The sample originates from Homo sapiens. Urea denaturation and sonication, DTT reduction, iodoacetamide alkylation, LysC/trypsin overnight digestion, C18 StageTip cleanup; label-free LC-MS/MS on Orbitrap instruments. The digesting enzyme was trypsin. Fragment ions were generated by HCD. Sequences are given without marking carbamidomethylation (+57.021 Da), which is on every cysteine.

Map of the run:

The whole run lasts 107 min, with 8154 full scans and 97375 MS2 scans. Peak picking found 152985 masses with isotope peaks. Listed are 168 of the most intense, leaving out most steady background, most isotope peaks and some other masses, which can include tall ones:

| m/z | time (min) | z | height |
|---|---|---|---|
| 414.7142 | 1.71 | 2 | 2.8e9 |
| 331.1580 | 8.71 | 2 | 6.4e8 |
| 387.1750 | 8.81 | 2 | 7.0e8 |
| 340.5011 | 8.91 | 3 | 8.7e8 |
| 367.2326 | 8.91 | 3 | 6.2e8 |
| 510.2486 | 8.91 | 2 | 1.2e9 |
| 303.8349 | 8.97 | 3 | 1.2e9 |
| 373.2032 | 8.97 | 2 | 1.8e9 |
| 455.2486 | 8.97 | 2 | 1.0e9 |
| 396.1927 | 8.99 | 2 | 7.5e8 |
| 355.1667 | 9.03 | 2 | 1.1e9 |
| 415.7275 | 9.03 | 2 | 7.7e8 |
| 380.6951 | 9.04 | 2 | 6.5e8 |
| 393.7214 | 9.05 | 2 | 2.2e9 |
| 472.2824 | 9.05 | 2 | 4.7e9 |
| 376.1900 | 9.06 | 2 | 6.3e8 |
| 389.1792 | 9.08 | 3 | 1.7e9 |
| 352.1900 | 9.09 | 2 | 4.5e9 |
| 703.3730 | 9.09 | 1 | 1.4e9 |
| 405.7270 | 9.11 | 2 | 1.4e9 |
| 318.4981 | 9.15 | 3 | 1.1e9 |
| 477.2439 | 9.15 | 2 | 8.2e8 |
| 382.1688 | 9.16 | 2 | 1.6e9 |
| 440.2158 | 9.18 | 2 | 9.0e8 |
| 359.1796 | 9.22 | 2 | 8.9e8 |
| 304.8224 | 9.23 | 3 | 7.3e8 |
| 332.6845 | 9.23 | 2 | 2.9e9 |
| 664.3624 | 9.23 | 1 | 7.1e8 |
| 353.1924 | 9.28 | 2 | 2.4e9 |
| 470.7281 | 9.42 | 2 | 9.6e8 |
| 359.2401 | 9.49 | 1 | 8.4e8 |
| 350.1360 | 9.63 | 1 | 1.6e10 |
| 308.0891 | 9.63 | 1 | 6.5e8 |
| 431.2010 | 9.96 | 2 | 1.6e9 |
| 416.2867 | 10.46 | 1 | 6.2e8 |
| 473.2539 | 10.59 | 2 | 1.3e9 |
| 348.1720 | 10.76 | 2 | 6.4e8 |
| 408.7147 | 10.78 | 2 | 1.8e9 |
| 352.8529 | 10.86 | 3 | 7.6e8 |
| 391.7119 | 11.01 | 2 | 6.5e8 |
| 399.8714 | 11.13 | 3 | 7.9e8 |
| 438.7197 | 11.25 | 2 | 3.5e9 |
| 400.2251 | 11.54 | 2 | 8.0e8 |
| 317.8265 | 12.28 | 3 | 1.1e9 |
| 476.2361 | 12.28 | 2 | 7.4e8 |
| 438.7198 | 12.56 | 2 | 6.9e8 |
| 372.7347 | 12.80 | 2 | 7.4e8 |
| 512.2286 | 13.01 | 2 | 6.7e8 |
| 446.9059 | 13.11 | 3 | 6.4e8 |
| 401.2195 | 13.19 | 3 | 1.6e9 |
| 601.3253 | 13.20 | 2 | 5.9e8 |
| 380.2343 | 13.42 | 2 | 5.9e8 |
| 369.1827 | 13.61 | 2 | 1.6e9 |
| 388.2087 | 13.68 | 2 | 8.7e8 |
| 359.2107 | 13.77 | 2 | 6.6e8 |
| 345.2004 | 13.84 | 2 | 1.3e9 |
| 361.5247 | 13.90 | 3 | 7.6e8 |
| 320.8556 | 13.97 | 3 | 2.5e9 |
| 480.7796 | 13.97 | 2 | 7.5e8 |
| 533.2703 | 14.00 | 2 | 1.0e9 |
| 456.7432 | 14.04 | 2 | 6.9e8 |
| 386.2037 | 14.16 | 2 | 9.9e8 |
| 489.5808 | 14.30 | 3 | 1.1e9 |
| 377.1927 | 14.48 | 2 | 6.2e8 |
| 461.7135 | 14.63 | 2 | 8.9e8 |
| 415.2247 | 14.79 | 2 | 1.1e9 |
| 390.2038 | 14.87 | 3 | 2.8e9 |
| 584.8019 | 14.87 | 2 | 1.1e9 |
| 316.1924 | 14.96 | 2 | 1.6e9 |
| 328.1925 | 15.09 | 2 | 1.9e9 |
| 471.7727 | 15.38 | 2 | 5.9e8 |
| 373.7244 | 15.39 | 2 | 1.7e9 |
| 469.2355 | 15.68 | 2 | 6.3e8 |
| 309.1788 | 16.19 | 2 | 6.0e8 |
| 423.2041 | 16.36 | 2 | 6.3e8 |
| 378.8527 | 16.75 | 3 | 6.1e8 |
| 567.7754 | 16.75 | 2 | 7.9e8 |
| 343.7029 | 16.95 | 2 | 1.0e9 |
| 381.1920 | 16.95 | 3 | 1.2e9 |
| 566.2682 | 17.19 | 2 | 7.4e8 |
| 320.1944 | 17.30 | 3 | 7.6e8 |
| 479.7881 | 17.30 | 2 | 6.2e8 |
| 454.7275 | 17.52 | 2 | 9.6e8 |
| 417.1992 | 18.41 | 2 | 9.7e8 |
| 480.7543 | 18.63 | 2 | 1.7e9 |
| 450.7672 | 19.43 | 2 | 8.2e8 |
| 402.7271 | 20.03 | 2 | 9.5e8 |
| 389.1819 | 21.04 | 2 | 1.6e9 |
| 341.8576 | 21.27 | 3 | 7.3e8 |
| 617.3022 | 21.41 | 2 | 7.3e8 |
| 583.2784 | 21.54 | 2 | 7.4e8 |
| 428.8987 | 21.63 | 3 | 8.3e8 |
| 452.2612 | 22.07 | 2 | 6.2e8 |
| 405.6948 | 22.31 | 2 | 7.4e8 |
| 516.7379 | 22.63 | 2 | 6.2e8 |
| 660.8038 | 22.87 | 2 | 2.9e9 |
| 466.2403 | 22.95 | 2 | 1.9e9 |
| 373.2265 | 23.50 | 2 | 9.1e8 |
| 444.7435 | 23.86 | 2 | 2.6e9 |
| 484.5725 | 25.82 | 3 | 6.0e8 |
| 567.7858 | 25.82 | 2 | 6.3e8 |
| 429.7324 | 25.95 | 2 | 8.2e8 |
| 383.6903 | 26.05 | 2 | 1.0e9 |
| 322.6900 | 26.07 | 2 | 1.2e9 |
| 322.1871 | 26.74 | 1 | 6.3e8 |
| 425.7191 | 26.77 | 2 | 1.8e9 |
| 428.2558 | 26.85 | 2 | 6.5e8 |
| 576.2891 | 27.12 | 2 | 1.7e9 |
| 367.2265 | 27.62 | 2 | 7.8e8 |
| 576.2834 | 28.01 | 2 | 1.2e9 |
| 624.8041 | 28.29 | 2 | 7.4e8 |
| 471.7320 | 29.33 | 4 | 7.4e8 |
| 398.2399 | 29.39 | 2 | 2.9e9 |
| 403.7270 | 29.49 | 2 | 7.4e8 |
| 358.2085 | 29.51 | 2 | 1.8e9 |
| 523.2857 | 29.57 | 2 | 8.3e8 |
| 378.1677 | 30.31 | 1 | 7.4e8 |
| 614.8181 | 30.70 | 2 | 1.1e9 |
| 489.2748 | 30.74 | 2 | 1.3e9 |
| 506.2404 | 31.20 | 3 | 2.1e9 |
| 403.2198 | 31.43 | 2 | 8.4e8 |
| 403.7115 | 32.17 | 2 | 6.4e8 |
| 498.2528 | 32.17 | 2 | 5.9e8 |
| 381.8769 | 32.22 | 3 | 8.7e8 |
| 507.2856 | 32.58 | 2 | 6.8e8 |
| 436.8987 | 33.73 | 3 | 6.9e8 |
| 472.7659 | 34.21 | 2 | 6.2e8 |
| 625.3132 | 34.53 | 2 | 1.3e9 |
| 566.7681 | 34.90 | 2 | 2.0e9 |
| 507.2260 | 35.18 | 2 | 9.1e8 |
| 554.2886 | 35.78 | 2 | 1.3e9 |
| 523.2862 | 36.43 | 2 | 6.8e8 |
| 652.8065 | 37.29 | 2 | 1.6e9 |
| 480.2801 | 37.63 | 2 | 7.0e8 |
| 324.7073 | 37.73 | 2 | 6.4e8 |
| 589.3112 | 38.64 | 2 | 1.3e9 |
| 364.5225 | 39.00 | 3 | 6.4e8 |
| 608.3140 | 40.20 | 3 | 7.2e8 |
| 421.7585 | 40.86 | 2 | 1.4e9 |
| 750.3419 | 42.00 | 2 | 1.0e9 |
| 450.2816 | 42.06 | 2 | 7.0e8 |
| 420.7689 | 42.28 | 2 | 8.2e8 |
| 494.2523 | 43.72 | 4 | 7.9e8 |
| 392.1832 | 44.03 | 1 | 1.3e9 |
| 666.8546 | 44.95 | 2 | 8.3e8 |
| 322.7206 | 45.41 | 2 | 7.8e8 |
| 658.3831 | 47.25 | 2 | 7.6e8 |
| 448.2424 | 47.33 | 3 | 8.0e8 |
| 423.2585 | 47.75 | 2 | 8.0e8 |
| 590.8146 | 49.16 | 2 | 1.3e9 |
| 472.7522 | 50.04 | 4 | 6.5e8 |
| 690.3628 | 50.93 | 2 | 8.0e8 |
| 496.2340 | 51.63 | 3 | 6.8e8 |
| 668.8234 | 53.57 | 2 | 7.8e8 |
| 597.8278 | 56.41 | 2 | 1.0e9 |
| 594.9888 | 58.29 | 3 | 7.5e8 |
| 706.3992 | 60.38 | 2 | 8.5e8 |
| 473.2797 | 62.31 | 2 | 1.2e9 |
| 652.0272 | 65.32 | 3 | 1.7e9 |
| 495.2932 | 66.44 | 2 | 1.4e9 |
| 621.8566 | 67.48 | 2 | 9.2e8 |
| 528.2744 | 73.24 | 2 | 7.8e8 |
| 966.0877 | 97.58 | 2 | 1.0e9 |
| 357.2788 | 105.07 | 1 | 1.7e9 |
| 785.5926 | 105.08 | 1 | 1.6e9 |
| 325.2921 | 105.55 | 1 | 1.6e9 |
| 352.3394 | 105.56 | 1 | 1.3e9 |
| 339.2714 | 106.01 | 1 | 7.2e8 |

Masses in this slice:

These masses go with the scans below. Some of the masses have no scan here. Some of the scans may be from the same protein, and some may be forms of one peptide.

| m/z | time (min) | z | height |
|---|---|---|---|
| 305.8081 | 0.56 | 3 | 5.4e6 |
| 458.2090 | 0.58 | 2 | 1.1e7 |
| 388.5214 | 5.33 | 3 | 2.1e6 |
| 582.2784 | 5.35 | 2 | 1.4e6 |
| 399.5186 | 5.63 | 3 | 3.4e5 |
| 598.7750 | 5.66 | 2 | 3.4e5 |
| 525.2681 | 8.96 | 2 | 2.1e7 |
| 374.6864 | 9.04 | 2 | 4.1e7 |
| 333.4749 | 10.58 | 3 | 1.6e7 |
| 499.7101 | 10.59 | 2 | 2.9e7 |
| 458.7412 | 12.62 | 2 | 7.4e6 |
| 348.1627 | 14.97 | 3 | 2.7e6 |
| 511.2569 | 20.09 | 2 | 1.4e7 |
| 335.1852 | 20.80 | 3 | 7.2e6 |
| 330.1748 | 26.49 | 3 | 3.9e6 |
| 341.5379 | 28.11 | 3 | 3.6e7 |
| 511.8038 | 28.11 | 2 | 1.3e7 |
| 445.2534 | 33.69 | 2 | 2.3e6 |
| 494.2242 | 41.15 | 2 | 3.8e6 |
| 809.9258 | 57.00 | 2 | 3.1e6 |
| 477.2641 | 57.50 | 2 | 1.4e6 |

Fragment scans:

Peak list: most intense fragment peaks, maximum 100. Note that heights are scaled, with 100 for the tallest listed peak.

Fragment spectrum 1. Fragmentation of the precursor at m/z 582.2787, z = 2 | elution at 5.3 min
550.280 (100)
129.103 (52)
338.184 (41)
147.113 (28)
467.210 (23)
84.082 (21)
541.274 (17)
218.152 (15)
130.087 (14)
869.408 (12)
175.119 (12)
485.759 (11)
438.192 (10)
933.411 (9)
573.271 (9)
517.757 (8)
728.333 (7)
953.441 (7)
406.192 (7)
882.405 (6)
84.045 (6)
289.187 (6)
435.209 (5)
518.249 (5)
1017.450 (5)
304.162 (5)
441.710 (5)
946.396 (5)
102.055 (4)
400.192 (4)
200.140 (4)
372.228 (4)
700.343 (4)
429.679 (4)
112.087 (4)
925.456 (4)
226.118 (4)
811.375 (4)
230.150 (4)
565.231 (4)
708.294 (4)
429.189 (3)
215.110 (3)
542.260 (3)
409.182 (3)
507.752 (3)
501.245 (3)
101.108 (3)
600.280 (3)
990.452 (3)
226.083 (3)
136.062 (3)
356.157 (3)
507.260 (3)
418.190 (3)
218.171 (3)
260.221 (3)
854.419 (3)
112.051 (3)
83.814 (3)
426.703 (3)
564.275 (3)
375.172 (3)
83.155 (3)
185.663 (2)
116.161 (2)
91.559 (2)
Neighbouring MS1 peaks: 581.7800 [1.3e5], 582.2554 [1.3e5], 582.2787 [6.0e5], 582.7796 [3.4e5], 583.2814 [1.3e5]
Top candidate: ENREAQM[Oxidation]AAK [99%]
From: Stathmin (STMN1, P16949)
Marked peaks: 550.280 = precursor-CH4SO++; 129.103 = y1-H2O; 147.113 = y1; 84.082 = immonium K-NH3; 218.152 = y2; 130.087 = y1-NH3; 485.759 = y9-CH4SO++; 438.192 = b7++; 573.271 = precursor-H2O++; 517.757 = y9++; 728.333 = b6; 953.441 = b9-CH4SO; 882.405 = b8-CH4SO; 84.045 = immonium E-H2O; 289.187 = y3; 1017.450 = b9; 946.396 = b8; 102.055 = a1; 400.192 = b3; 200.140 = y2-H2O; 372.228 = y4-CH4SO; 700.343 = a6; 429.679 = b7-NH3++; 112.087 = immonium R-NH3; 811.375 = b7-CH4SO; 429.189 = b7-H2O++; 101.108 = immonium K; 600.280 = b5; 226.083 = b2-H2O; 356.157 = b6-NH3++; 564.275 = y5

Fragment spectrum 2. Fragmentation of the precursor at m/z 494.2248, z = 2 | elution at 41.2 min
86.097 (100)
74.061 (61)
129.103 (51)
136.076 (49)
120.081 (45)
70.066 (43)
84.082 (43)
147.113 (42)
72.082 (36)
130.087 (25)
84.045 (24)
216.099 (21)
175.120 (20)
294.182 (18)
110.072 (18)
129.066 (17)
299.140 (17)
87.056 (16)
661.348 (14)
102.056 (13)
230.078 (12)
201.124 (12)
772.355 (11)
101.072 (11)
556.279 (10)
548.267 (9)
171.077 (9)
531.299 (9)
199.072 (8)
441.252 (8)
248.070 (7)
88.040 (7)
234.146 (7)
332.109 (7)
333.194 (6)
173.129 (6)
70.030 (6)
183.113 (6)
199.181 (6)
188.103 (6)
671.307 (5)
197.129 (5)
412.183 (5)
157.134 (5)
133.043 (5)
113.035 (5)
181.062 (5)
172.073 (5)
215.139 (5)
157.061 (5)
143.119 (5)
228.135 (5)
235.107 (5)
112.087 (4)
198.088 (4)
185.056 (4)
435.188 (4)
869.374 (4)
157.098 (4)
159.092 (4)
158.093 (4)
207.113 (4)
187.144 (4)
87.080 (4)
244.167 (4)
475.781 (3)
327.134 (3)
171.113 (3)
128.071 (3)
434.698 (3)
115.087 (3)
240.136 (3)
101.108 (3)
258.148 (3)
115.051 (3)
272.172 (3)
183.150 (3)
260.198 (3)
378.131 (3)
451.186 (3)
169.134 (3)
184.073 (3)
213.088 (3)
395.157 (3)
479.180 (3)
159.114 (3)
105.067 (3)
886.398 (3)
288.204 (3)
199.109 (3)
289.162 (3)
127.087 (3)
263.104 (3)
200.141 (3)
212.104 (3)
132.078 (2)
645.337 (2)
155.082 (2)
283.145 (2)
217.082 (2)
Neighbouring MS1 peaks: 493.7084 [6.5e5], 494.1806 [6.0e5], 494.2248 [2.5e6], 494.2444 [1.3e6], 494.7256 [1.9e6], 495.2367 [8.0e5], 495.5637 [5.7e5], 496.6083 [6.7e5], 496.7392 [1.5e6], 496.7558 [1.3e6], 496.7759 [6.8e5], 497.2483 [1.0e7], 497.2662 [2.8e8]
Top candidate: TNTDDFFK [99%]
From: E3 ubiquitin-protein ligase MYCBP2 (MYCBP2, O75592)
Marked peaks: 74.061 = a1; 129.103 = y1-H2O; 120.081 = immonium F; 84.082 = immonium K-NH3; 147.113 = y1; 130.087 = y1-NH3; 216.099 = b2; 294.182 = y2; 299.140 = b3-H2O; 87.056 = immonium N; 772.355 = y6; 556.279 = y4; 199.072 = b2-NH3; 441.252 = y3; 88.040 = immonium D; 332.109 = internal-TDD; 188.103 = a2; 671.307 = y5; 198.088 = b2-H2O; 435.188 = y7-NH3++; 869.374 = y7-NH3; 434.698 = y7-H2O++; 101.108 = immonium K; 378.131 = internal-DDF; 479.180 = internal-TDDF; 886.398 = y7

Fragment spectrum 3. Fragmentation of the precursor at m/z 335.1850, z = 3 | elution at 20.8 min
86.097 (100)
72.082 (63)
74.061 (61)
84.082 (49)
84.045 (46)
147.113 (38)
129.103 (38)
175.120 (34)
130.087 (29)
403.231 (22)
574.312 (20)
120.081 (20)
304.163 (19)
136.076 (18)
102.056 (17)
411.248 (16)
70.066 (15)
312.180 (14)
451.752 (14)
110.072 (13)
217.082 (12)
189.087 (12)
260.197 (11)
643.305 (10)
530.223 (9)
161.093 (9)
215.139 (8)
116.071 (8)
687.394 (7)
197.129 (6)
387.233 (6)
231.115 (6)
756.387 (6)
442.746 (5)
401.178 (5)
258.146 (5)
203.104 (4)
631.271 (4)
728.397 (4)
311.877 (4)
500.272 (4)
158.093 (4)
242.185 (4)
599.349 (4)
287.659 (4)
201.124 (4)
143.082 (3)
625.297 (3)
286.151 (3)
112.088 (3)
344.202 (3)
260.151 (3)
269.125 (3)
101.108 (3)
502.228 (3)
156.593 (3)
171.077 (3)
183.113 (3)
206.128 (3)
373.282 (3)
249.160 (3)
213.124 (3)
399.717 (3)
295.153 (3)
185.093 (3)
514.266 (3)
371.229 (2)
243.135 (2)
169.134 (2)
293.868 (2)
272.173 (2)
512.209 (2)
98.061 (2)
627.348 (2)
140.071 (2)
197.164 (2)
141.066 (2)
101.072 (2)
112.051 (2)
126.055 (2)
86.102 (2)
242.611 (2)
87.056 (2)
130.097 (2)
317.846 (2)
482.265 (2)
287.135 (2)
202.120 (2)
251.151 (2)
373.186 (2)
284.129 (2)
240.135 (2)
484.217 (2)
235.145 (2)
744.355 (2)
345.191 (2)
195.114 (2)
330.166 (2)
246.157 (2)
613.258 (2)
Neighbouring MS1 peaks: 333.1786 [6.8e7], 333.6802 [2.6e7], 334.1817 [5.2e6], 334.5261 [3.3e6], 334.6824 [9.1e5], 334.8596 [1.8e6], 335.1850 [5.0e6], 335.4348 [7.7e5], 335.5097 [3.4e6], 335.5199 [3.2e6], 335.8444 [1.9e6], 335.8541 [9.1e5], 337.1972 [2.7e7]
Top candidate: TERDELLK [99%]
From: Programmed cell death 6-interacting protein (PDCD6IP, Q8WUM4)
Marked peaks: 86.097 = immonium L/I; 74.061 = y1++; 84.082 = immonium K-NH3; 84.045 = immonium E-H2O; 147.113 = y1; 129.103 = y1-H2O; 130.087 = y1-NH3; 102.056 = immonium E; 451.752 = y7++; 260.197 = y2; 530.223 = internal-ERDE; 387.233 = y6++; 442.746 = y7-H2O++; 401.178 = internal-ERD; 203.104 = a2; 631.271 = b5; 242.185 = y2-H2O; 112.088 = immonium R-NH3; 101.108 = immonium K; 502.228 = b4; 373.282 = y3; 514.266 = internal-RDEL; 242.611 = b4-H2O++; 484.217 = b4-H2O; 744.355 = b6; 613.258 = b5-H2O

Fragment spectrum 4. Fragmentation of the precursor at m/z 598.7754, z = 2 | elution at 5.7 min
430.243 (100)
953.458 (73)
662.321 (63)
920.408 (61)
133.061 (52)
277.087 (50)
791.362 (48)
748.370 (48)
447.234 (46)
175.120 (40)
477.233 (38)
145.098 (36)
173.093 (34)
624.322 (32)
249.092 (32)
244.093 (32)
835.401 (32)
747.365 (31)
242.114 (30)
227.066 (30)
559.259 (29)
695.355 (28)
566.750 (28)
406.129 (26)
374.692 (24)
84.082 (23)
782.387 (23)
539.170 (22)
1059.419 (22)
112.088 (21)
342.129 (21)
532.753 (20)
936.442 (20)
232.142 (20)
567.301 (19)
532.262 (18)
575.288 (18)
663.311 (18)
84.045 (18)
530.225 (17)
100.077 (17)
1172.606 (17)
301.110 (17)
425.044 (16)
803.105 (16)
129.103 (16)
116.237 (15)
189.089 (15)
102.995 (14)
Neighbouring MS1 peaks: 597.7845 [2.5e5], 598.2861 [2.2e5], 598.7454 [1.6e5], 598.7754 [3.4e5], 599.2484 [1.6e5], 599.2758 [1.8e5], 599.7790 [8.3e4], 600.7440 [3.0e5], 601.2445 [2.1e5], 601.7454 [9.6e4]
Top candidate: DQGGGSAGHPASR [99%]
From: E3 ubiquitin-protein ligase MYCBP2 (MYCBP2, O75592)
Marked peaks: 430.243 = y4; 953.458 = y11; 175.120 = y1; 477.233 = y11++; 624.322 = y6; 244.093 = b2; 227.066 = b2-NH3; 695.355 = y7; 782.387 = y8; 112.088 = immonium R-NH3; 532.753 = y12-NH3++; 936.442 = y11-NH3; 567.301 = y5; 532.262 = y12-H2O++; 84.045 = immonium Q-NH3; 301.110 = b3

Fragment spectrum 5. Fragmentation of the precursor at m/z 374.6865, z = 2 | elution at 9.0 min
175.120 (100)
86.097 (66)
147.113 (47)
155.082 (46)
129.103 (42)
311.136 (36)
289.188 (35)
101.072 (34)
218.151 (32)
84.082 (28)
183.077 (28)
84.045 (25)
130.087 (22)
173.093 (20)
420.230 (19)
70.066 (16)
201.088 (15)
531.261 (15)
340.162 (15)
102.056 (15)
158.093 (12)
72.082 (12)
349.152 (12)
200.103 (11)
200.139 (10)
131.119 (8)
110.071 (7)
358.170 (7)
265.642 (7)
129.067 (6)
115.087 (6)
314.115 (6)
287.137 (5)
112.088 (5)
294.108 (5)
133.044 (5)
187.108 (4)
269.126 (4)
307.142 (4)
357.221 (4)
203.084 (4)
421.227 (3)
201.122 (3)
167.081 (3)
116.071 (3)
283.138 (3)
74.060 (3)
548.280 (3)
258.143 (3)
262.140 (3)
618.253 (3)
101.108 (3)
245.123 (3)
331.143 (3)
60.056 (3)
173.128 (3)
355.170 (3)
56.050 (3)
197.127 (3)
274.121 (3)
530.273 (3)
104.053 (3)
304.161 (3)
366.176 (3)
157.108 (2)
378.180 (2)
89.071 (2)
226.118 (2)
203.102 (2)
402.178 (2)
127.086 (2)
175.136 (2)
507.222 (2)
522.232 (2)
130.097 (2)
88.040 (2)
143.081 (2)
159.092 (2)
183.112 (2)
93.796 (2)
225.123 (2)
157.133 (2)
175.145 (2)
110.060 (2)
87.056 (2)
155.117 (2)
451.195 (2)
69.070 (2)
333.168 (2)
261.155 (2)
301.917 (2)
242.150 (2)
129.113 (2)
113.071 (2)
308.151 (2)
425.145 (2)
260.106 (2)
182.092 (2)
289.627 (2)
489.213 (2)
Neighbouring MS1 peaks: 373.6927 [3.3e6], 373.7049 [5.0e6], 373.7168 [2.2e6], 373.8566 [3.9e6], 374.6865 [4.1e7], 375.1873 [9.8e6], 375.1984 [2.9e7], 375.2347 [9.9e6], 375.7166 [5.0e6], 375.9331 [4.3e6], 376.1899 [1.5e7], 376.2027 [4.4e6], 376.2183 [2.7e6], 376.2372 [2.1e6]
Against scan 1, this peptide measures about 415.18 Da lighter. The peaks in common include that scan's y1, y2 and y3.
Top candidate: EAQMAAK [98%]
From: Stathmin (STMN1, P16949)
Marked peaks: 147.113 = y1; 129.103 = y1-H2O; 311.136 = b3-H2O; 289.188 = y3; 101.072 = immonium Q; 218.151 = y2; 84.082 = immonium K-NH3; 183.077 = b2-H2O; 84.045 = immonium E-H2O; 130.087 = y1-NH3; 173.093 = a2; 420.230 = y4; 201.088 = b2; 531.261 = y5-NH3; 102.056 = a1; 200.139 = y2-H2O; 201.122 = y2-NH3; 101.108 = immonium K; 331.143 = internal-AQM; 274.121 = internal-MAA; 104.053 = immonium M; 366.176 = precursor-NH3++

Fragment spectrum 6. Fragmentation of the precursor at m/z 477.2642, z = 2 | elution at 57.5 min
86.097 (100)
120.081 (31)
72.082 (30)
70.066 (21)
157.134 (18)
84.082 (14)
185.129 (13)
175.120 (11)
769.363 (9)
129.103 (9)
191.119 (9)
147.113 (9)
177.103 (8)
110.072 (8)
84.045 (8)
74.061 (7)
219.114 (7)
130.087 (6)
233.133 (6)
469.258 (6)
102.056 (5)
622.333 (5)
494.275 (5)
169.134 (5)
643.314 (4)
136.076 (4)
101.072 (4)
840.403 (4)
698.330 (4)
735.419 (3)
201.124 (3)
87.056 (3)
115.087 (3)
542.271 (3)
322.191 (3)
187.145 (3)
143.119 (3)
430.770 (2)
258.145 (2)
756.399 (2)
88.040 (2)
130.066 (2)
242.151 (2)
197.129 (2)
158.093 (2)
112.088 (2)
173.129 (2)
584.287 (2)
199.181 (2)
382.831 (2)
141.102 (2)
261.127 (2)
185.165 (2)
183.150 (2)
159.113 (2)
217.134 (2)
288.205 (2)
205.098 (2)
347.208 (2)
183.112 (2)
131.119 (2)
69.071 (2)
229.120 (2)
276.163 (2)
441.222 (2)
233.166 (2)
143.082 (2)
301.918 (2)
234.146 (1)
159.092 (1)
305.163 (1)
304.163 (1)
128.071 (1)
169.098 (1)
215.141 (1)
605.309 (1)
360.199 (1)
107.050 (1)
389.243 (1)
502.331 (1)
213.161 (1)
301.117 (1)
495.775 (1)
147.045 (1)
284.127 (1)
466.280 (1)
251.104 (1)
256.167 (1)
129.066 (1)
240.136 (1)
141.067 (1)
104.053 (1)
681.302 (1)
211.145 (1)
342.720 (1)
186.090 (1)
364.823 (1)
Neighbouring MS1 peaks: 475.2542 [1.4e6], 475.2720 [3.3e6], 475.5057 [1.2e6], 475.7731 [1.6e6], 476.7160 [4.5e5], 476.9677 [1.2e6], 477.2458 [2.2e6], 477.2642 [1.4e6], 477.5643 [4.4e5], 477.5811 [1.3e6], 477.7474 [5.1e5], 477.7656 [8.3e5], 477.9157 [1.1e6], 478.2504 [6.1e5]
Top candidate: AFIQFATR [90%]
From: Pre-mRNA-splicing factor RBM22 (RBM22, Q9NW64)
Marked peaks: 86.097 = immonium L/I; 120.081 = immonium F; 175.120 = y1; 191.119 = a2; 84.045 = immonium Q-NH3; 74.061 = immonium T; 219.114 = b2; 622.333 = y5; 494.275 = y4; 101.072 = immonium Q; 735.419 = y6; 158.093 = y1-NH3; 112.088 = immonium R-NH3; 347.208 = y3; 605.309 = y5-NH3

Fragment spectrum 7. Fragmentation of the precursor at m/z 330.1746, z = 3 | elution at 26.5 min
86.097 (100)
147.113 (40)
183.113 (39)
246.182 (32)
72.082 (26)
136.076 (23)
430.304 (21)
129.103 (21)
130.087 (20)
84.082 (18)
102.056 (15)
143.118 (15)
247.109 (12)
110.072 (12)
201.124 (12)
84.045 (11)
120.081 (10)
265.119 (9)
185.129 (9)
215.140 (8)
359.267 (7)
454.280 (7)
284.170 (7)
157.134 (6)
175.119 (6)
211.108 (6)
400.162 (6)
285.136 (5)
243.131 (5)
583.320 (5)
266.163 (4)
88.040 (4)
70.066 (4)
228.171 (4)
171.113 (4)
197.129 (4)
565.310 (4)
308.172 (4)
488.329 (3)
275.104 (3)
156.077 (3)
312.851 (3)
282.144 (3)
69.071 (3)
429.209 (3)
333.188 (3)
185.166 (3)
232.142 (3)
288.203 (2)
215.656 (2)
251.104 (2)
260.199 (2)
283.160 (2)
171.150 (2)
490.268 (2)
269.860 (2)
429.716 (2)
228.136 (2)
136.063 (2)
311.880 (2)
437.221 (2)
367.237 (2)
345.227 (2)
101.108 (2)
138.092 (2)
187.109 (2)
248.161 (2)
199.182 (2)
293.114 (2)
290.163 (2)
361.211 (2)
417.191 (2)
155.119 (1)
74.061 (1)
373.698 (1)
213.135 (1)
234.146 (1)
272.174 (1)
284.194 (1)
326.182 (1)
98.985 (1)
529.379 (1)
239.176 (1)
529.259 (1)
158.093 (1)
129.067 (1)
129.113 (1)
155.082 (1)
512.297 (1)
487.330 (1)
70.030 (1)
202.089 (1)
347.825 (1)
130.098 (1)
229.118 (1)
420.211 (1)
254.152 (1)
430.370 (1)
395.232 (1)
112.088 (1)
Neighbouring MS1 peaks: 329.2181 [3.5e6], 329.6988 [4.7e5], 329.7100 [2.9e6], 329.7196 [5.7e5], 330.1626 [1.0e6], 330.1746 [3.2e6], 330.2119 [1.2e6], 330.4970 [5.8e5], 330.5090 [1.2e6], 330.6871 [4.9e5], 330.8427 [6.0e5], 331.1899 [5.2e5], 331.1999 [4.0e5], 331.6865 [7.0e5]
Top candidate: LEYEGLHK [99%]
From: E3 ubiquitin-protein ligase MYCBP2 (MYCBP2, O75592)
Marked peaks: 86.097 = immonium L/I; 147.113 = y1; 136.076 = immonium Y; 129.103 = y1-H2O; 130.087 = y1-NH3; 84.082 = immonium K-NH3; 102.056 = immonium E; 110.072 = immonium H; 84.045 = immonium E-H2O; 215.140 = a2; 454.280 = y4; 284.170 = y2; 243.131 = b2; 583.320 = y5; 266.163 = y2-H2O; 565.310 = y5-H2O; 308.172 = internal-GLH; 429.209 = y7-H2O++; 283.160 = y5-H2O++; 101.108 = immonium K; 74.061 = y1++; 373.698 = y6++

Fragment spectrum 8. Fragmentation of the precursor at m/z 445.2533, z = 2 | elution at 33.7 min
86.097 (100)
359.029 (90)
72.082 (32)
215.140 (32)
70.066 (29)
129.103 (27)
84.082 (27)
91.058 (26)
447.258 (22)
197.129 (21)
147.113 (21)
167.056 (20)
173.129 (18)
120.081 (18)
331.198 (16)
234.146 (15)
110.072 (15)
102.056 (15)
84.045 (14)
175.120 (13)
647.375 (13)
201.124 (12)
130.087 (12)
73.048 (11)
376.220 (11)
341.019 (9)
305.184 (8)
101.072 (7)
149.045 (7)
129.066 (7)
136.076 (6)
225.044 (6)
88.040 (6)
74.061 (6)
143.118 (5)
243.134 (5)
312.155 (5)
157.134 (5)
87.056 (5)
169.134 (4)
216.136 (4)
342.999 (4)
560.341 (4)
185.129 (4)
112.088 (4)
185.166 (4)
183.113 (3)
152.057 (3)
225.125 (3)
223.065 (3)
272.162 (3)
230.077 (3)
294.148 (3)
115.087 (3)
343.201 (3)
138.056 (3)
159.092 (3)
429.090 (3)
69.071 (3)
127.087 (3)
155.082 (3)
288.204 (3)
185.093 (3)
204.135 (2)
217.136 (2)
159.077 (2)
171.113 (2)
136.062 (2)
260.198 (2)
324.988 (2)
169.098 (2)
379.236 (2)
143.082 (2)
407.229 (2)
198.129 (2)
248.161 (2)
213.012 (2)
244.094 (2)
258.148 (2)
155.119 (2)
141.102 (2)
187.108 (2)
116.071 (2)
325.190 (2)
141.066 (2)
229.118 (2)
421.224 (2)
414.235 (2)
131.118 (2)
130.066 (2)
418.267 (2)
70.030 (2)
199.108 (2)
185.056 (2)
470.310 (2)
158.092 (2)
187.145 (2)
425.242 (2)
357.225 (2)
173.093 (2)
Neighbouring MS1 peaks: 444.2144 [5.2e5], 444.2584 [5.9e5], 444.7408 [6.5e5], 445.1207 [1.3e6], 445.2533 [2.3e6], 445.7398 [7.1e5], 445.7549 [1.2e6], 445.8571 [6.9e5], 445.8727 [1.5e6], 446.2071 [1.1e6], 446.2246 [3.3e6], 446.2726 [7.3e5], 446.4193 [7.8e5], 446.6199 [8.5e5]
Top candidate: EISLAAASK [99%]
From: E3 ubiquitin-protein ligase MYCBP2 (MYCBP2, O75592)
Marked peaks: 86.097 = immonium L/I; 215.140 = a2; 129.103 = y1-H2O; 84.082 = immonium K-NH3; 447.258 = y5; 147.113 = y1; 234.146 = y2; 102.056 = a1; 84.045 = immonium E-H2O; 647.375 = y7; 130.087 = y1-NH3; 376.220 = y4; 305.184 = y3; 243.134 = b2; 312.155 = b3-H2O; 216.136 = y2-H2O; 560.341 = y6; 225.125 = b2-H2O; 272.162 = y6-NH3++; 343.201 = internal-SLAA; 425.242 = b4-H2O

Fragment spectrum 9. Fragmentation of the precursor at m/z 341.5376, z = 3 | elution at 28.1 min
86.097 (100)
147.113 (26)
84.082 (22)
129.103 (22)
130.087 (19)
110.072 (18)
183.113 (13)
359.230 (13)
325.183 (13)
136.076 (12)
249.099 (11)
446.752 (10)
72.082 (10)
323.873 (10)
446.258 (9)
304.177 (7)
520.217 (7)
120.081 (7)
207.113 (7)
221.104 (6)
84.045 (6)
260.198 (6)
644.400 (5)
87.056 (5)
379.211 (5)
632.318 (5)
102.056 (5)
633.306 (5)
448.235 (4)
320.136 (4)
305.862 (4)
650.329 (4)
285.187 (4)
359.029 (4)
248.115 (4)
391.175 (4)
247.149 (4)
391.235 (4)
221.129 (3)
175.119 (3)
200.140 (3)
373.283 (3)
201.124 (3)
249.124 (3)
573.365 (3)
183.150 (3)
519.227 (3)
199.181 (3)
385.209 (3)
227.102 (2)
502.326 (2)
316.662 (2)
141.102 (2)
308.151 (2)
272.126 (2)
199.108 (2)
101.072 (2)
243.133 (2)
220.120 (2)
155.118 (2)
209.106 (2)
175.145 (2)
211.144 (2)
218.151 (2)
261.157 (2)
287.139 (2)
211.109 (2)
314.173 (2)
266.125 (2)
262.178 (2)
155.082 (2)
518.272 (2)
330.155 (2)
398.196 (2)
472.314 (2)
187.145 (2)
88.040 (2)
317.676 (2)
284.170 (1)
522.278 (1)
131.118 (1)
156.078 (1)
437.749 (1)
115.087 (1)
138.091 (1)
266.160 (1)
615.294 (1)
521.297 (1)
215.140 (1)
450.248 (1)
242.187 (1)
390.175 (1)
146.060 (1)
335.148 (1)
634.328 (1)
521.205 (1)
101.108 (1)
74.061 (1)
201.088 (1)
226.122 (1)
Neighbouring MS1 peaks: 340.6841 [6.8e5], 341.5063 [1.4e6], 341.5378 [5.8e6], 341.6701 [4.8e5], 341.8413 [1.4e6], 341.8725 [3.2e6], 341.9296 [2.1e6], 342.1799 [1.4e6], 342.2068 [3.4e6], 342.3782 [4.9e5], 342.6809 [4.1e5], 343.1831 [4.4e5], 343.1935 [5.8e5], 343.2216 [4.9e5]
Top candidate: LQHAAELIK [99%]
From: Programmed cell death 6-interacting protein (PDCD6IP, Q8WUM4)
Marked peaks: 86.097 = immonium L/I; 147.113 = y1; 84.082 = immonium K-NH3; 129.103 = y1-H2O; 130.087 = y1-NH3; 110.072 = immonium H; 446.752 = y8-NH3++; 446.258 = y8-H2O++; 84.045 = immonium E-H2O; 260.198 = y2; 644.400 = y6; 379.211 = b3; 632.318 = b6-H2O; 102.056 = immonium E; 633.306 = b6-NH3; 650.329 = b6; 391.235 = y7++; 373.283 = y3; 573.365 = y5; 385.209 = internal-AAEL; 502.326 = y4; 316.662 = b6-H2O++; 272.126 = internal-AAE; 101.072 = immonium Q; 243.133 = internal-EL; 209.106 = internal-HA; 261.157 = y7+++; 314.173 = internal-AEL; 266.125 = internal-QH; 187.145 = y3++; 215.140 = internal-EL-CO; 450.248 = b4; 242.187 = y2-H2O; 101.108 = immonium K; 74.061 = y1++; 201.088 = internal-AE

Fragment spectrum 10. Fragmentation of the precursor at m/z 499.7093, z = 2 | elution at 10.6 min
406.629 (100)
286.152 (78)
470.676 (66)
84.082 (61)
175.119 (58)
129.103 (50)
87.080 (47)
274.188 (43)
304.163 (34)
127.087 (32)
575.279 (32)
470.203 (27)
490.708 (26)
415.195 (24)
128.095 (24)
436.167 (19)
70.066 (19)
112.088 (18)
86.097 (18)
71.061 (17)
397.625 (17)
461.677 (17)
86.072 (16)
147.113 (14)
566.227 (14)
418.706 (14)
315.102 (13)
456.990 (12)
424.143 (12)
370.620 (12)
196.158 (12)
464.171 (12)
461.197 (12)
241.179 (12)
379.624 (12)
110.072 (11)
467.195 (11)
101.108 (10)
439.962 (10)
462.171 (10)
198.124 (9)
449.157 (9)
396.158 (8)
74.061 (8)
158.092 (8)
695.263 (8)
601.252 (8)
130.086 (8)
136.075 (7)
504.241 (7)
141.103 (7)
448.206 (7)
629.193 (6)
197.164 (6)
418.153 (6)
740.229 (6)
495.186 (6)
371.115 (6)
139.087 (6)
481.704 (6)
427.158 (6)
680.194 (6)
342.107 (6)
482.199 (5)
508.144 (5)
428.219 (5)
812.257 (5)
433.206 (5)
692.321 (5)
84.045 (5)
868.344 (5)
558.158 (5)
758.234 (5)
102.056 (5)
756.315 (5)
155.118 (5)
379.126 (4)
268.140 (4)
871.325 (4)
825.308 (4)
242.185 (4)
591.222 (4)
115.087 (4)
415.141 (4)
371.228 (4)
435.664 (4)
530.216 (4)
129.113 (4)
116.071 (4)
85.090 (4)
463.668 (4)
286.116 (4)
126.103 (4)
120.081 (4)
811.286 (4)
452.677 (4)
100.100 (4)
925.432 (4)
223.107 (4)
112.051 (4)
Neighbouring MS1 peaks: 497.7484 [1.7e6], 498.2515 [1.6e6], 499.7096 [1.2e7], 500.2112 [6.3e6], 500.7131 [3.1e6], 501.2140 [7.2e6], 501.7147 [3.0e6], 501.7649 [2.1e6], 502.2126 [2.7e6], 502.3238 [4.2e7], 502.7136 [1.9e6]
Top candidate: KLEAAEER, carrying an iron(III) ion in place of three protons (+52.911 Da) at an undetermined site [90%]
From: Stathmin (STMN1, P16949) (or a close relative)
Marked peaks: 286.152 = y2-H2O; 84.082 = immonium K-NH3; 175.119 = y1; 304.163 = y2; 575.279 = y5; 490.708 = precursor-H2O++; 415.195 = y3-H2O; 112.088 = immonium R-NH3; 86.097 = immonium L/I; 424.143 = b3; 101.108 = a1; 158.092 = y1-NH3; 695.263 = b6; 504.241 = y4; 495.186 = b4; 433.206 = y3; 84.045 = immonium E-H2O; 102.056 = immonium E; 379.126 = y6++; 242.185 = b2; 435.664 = y7++; 129.113 = immonium R

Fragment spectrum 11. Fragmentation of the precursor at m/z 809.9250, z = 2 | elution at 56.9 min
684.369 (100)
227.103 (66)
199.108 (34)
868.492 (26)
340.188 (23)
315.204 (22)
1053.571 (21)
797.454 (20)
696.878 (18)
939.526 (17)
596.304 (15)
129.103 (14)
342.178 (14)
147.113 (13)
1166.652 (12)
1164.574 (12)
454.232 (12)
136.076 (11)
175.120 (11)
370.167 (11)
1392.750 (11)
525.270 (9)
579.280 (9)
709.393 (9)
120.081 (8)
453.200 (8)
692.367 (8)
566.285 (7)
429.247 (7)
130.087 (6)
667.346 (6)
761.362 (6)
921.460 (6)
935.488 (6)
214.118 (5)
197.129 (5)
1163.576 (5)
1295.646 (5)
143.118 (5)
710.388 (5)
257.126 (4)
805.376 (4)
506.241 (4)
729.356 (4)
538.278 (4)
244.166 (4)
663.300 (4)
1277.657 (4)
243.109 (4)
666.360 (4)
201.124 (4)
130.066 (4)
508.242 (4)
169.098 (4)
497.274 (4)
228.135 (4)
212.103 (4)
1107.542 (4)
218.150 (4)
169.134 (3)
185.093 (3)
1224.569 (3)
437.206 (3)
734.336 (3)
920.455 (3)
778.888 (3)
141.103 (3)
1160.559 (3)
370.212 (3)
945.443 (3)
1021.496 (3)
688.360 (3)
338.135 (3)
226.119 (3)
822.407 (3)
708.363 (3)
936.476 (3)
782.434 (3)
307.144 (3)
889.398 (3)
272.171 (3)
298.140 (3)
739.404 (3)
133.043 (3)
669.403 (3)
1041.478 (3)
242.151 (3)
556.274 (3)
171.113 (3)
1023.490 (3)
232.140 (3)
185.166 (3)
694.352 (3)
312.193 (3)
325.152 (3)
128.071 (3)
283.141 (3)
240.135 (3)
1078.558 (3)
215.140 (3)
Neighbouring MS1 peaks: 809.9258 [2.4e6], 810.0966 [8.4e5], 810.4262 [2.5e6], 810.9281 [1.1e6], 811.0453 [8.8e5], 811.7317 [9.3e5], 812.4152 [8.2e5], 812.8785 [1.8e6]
Top candidate: PEPELNAAIPSANPAK [99%]
From: Programmed cell death 6-interacting protein (PDCD6IP, Q8WUM4)
Marked peaks: 684.369 = y7; 227.103 = b2; 199.108 = a2; 868.492 = y9; 340.188 = internal-PEL; 315.204 = y3; 1053.571 = y11; 797.454 = y8; 696.878 = y14++; 939.526 = y10; 596.304 = internal-PELNAA; 129.103 = y1-H2O; 147.113 = y1; 1166.652 = y12; 454.232 = internal-PELN; 1392.750 = y14; 525.270 = internal-PELNA; 453.200 = b4; 566.285 = b5; 429.247 = y4; 130.087 = y1-NH3; 667.346 = y7-NH3; 935.488 = b9; 257.126 = internal-NAA; 805.376 = b8-NH3; 663.300 = b6-NH3; 666.360 = y7-H2O; 201.124 = y2-NH3; 169.098 = internal-PA; 228.135 = internal-LN; 212.103 = internal-NP; 218.150 = y2; 185.093 = internal-PS; 734.336 = b7-NH3; 141.103 = internal-PA-CO; 370.212 = internal-LNAA; 688.360 = y14-NH3++; 822.407 = b8; 283.141 = internal-ANP

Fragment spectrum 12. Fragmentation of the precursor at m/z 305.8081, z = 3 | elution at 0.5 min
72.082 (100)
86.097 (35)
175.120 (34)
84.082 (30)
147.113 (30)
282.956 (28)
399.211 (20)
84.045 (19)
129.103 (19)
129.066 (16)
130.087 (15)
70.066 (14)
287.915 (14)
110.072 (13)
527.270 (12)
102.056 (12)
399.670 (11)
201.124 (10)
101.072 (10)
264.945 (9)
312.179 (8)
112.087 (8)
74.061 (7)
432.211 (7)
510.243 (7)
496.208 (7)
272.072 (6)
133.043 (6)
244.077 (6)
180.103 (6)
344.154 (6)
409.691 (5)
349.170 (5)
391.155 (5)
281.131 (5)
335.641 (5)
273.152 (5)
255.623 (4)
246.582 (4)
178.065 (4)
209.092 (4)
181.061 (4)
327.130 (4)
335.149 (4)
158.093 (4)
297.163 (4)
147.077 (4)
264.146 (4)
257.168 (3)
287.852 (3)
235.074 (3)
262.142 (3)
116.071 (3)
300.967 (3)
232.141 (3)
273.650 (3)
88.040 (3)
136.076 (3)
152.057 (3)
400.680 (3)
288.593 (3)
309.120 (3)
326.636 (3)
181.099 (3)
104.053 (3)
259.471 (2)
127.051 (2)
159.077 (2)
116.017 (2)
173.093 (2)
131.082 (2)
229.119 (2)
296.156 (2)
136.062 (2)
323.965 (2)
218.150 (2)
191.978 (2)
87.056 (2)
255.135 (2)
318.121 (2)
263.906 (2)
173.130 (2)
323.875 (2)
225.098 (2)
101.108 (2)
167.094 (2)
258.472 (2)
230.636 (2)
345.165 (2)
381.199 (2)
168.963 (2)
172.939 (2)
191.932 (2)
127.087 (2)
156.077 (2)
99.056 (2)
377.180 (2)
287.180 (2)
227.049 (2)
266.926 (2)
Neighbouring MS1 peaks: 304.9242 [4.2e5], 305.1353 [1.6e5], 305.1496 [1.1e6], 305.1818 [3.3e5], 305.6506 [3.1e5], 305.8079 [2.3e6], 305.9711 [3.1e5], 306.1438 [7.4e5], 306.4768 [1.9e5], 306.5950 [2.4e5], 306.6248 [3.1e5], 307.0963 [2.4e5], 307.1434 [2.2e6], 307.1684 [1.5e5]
Top candidate: VECQSHR [98%]
From: Proteasome subunit alpha type-7 (PSMA7, O14818)
Marked peaks: 72.082 = immonium V; 175.120 = y1; 399.211 = y3; 84.045 = immonium E-H2O; 110.072 = immonium H; 527.270 = y4; 102.056 = immonium E; 399.670 = y6-H2O++; 201.124 = a2; 101.072 = immonium Q; 312.179 = y2; 112.087 = immonium R-NH3; 510.243 = y4-NH3; 133.043 = immonium C(cam); 344.154 = y5++; 335.641 = y5-NH3++; 255.623 = y4-NH3++; 335.149 = y5-H2O++; 158.093 = y1-NH3; 229.119 = b2; 255.135 = y4-H2O++; 381.199 = y3-H2O

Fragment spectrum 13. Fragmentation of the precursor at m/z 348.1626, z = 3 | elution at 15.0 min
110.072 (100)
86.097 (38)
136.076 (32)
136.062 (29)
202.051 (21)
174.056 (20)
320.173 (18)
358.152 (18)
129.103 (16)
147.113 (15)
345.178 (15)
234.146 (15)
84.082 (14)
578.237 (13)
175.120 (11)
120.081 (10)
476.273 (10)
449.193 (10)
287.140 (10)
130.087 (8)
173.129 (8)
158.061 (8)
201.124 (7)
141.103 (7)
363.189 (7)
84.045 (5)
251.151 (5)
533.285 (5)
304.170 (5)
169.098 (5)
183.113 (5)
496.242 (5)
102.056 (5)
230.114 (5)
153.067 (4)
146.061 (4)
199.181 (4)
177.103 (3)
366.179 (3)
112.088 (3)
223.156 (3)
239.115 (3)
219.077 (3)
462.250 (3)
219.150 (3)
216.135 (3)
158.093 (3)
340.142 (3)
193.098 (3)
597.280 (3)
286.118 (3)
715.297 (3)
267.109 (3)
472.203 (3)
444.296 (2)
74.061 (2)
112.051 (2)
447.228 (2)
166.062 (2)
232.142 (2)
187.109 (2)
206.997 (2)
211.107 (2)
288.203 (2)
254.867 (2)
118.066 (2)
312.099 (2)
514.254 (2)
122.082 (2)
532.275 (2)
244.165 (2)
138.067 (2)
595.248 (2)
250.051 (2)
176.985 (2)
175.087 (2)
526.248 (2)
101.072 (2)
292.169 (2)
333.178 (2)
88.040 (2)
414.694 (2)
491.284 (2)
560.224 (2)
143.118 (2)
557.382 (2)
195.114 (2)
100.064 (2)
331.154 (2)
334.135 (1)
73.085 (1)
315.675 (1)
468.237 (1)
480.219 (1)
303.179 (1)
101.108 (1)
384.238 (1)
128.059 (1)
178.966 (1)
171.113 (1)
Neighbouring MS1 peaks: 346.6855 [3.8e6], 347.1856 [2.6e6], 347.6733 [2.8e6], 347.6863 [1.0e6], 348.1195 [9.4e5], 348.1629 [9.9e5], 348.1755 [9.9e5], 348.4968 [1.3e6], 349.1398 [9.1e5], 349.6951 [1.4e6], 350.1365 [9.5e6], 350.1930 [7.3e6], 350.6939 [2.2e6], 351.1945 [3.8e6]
Top candidate: VDLHEGCGR [99%]
From: E3 ubiquitin-protein ligase MYCBP2 (MYCBP2, O75592)
Marked peaks: 110.072 = immonium H; 86.097 = immonium L/I; 358.152 = y6++; 578.237 = y5; 175.120 = y1; 449.193 = y4; 84.045 = immonium E-H2O; 102.056 = immonium E; 366.179 = internal-DLH; 112.088 = immonium R-NH3; 158.093 = y1-NH3; 715.297 = y6; 472.203 = y8++; 232.142 = y2; 187.109 = a2; 88.040 = immonium D; 414.694 = y7++; 560.224 = y5-H2O

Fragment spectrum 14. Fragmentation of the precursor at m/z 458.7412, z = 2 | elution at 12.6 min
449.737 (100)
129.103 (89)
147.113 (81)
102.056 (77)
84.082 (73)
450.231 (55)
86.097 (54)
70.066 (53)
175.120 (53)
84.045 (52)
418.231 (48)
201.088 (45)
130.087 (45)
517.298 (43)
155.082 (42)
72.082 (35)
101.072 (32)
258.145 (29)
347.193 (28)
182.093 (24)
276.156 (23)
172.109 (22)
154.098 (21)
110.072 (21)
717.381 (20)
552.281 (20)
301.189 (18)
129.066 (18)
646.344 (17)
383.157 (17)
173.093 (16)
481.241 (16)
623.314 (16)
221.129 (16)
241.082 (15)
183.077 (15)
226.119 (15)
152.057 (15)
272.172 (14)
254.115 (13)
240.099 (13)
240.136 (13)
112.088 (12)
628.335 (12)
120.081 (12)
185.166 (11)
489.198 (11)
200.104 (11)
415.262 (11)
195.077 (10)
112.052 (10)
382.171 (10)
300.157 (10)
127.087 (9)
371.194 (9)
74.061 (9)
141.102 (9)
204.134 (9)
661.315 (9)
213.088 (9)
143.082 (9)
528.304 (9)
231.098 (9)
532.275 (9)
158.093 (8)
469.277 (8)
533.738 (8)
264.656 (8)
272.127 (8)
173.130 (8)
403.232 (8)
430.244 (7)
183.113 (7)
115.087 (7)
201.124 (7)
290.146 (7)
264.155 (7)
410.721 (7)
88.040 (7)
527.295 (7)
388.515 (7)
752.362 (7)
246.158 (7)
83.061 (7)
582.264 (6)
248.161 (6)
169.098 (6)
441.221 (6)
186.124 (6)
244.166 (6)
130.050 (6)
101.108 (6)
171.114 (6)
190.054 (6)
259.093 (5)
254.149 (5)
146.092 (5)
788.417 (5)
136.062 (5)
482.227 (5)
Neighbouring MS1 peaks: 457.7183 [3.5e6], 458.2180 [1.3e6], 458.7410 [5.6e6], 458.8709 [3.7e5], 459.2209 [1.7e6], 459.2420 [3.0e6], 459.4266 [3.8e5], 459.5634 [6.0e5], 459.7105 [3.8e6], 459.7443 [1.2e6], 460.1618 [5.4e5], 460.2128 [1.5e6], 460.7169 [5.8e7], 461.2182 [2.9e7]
Top candidate: QAAEVAAEK [99%]
From: Pre-mRNA-splicing factor RBM22 (RBM22, Q9NW64)
Marked peaks: 449.737 = precursor-H2O++; 129.103 = y1-H2O; 147.113 = y1; 102.056 = immonium E; 84.082 = immonium K-NH3; 450.231 = precursor-NH3++; 84.045 = immonium E-H2O; 418.231 = y4; 130.087 = y1-NH3; 517.298 = y5; 72.082 = immonium V; 101.072 = a1; 258.145 = y2-H2O; 347.193 = y3; 182.093 = b2-H2O; 276.156 = y2; 172.109 = a2; 717.381 = y7; 552.281 = b6-H2O; 646.344 = y6; 383.157 = b4-NH3; 481.241 = b5-H2O; 623.314 = b7-H2O; 183.077 = b2-NH3; 254.115 = b3-NH3; 628.335 = y6-H2O; 200.104 = b2; 382.171 = b4-H2O; 300.157 = internal-AEV; 371.194 = internal-AAEV; 272.127 = internal-AAE; 752.362 = b8-H2O; 101.108 = immonium K; 788.417 = y8; 482.227 = b5-NH3

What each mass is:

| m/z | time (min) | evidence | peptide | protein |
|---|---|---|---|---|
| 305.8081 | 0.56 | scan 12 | VECQSHR | PSMA7 |
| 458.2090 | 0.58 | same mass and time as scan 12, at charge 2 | VECQSHR | PSMA7 |
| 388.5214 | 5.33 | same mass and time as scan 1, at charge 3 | ENREAQM[Oxidation]AAK | STMN1 |
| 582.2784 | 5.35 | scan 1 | ENREAQM[Oxidation]AAK | STMN1 |
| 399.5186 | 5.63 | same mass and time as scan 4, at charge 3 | DQGGGSAGHPASR | MYCBP2 |
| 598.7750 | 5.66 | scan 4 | DQGGGSAGHPASR | MYCBP2 |
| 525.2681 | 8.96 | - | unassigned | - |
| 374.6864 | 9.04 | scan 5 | EAQMAAK | STMN1 |
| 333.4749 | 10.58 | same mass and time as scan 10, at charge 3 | KLEAAEER, carrying an iron(III) ion in place of three protons (+52.911 Da) at an undetermined site | STMN1 (or a close relative) |
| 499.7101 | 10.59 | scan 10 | KLEAAEER with an iron(III) ion in place of three protons (+52.911 Da); the site is not settled | STMN1 (or a close relative) |
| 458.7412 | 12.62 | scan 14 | QAAEVAAEK | RBM22 |
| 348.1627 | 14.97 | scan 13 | VDLHEGCGR | MYCBP2 |
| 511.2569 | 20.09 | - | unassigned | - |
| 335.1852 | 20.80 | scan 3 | TERDELLK | PDCD6IP |
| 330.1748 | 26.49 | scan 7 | LEYEGLHK | MYCBP2 |
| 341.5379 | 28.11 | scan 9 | LQHAAELIK | PDCD6IP |
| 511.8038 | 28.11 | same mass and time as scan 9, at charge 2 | LQHAAELIK | PDCD6IP |
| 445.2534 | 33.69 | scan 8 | EISLAAASK | MYCBP2 |
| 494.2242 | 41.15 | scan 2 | TNTDDFFK | MYCBP2 |
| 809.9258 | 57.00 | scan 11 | PEPELNAAIPSANPAK | PDCD6IP |
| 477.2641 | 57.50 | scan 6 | AFIQFATR | RBM22 |

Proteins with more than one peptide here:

- Scans 1, 5 and 10: 3 peptides of Stathmin (STMN1, P16949). These scans cover residues 53-60 and 110-119 of its 149 residues. 1 of the peptides could also come from a close relative.
- Scans 2, 4, 7, 8 and 13: 5 peptides of E3 ubiquitin-protein ligase MYCBP2 (MYCBP2, O75592). These scans cover residues 89-101, 165-173, 2557-2564, 4312-4320 and 4509-4516 of its 4678 residues.
- Scans 3, 9 and 11: 3 peptides of Programmed cell death 6-interacting protein (PDCD6IP, Q8WUM4). These scans cover residues 277-285, 526-541 and 700-707 of its 868 residues.
- Scans 6 and 14: 2 peptides of Pre-mRNA-splicing factor RBM22 (RBM22, Q9NW64). These scans cover residues 270-286 of its 420 residues.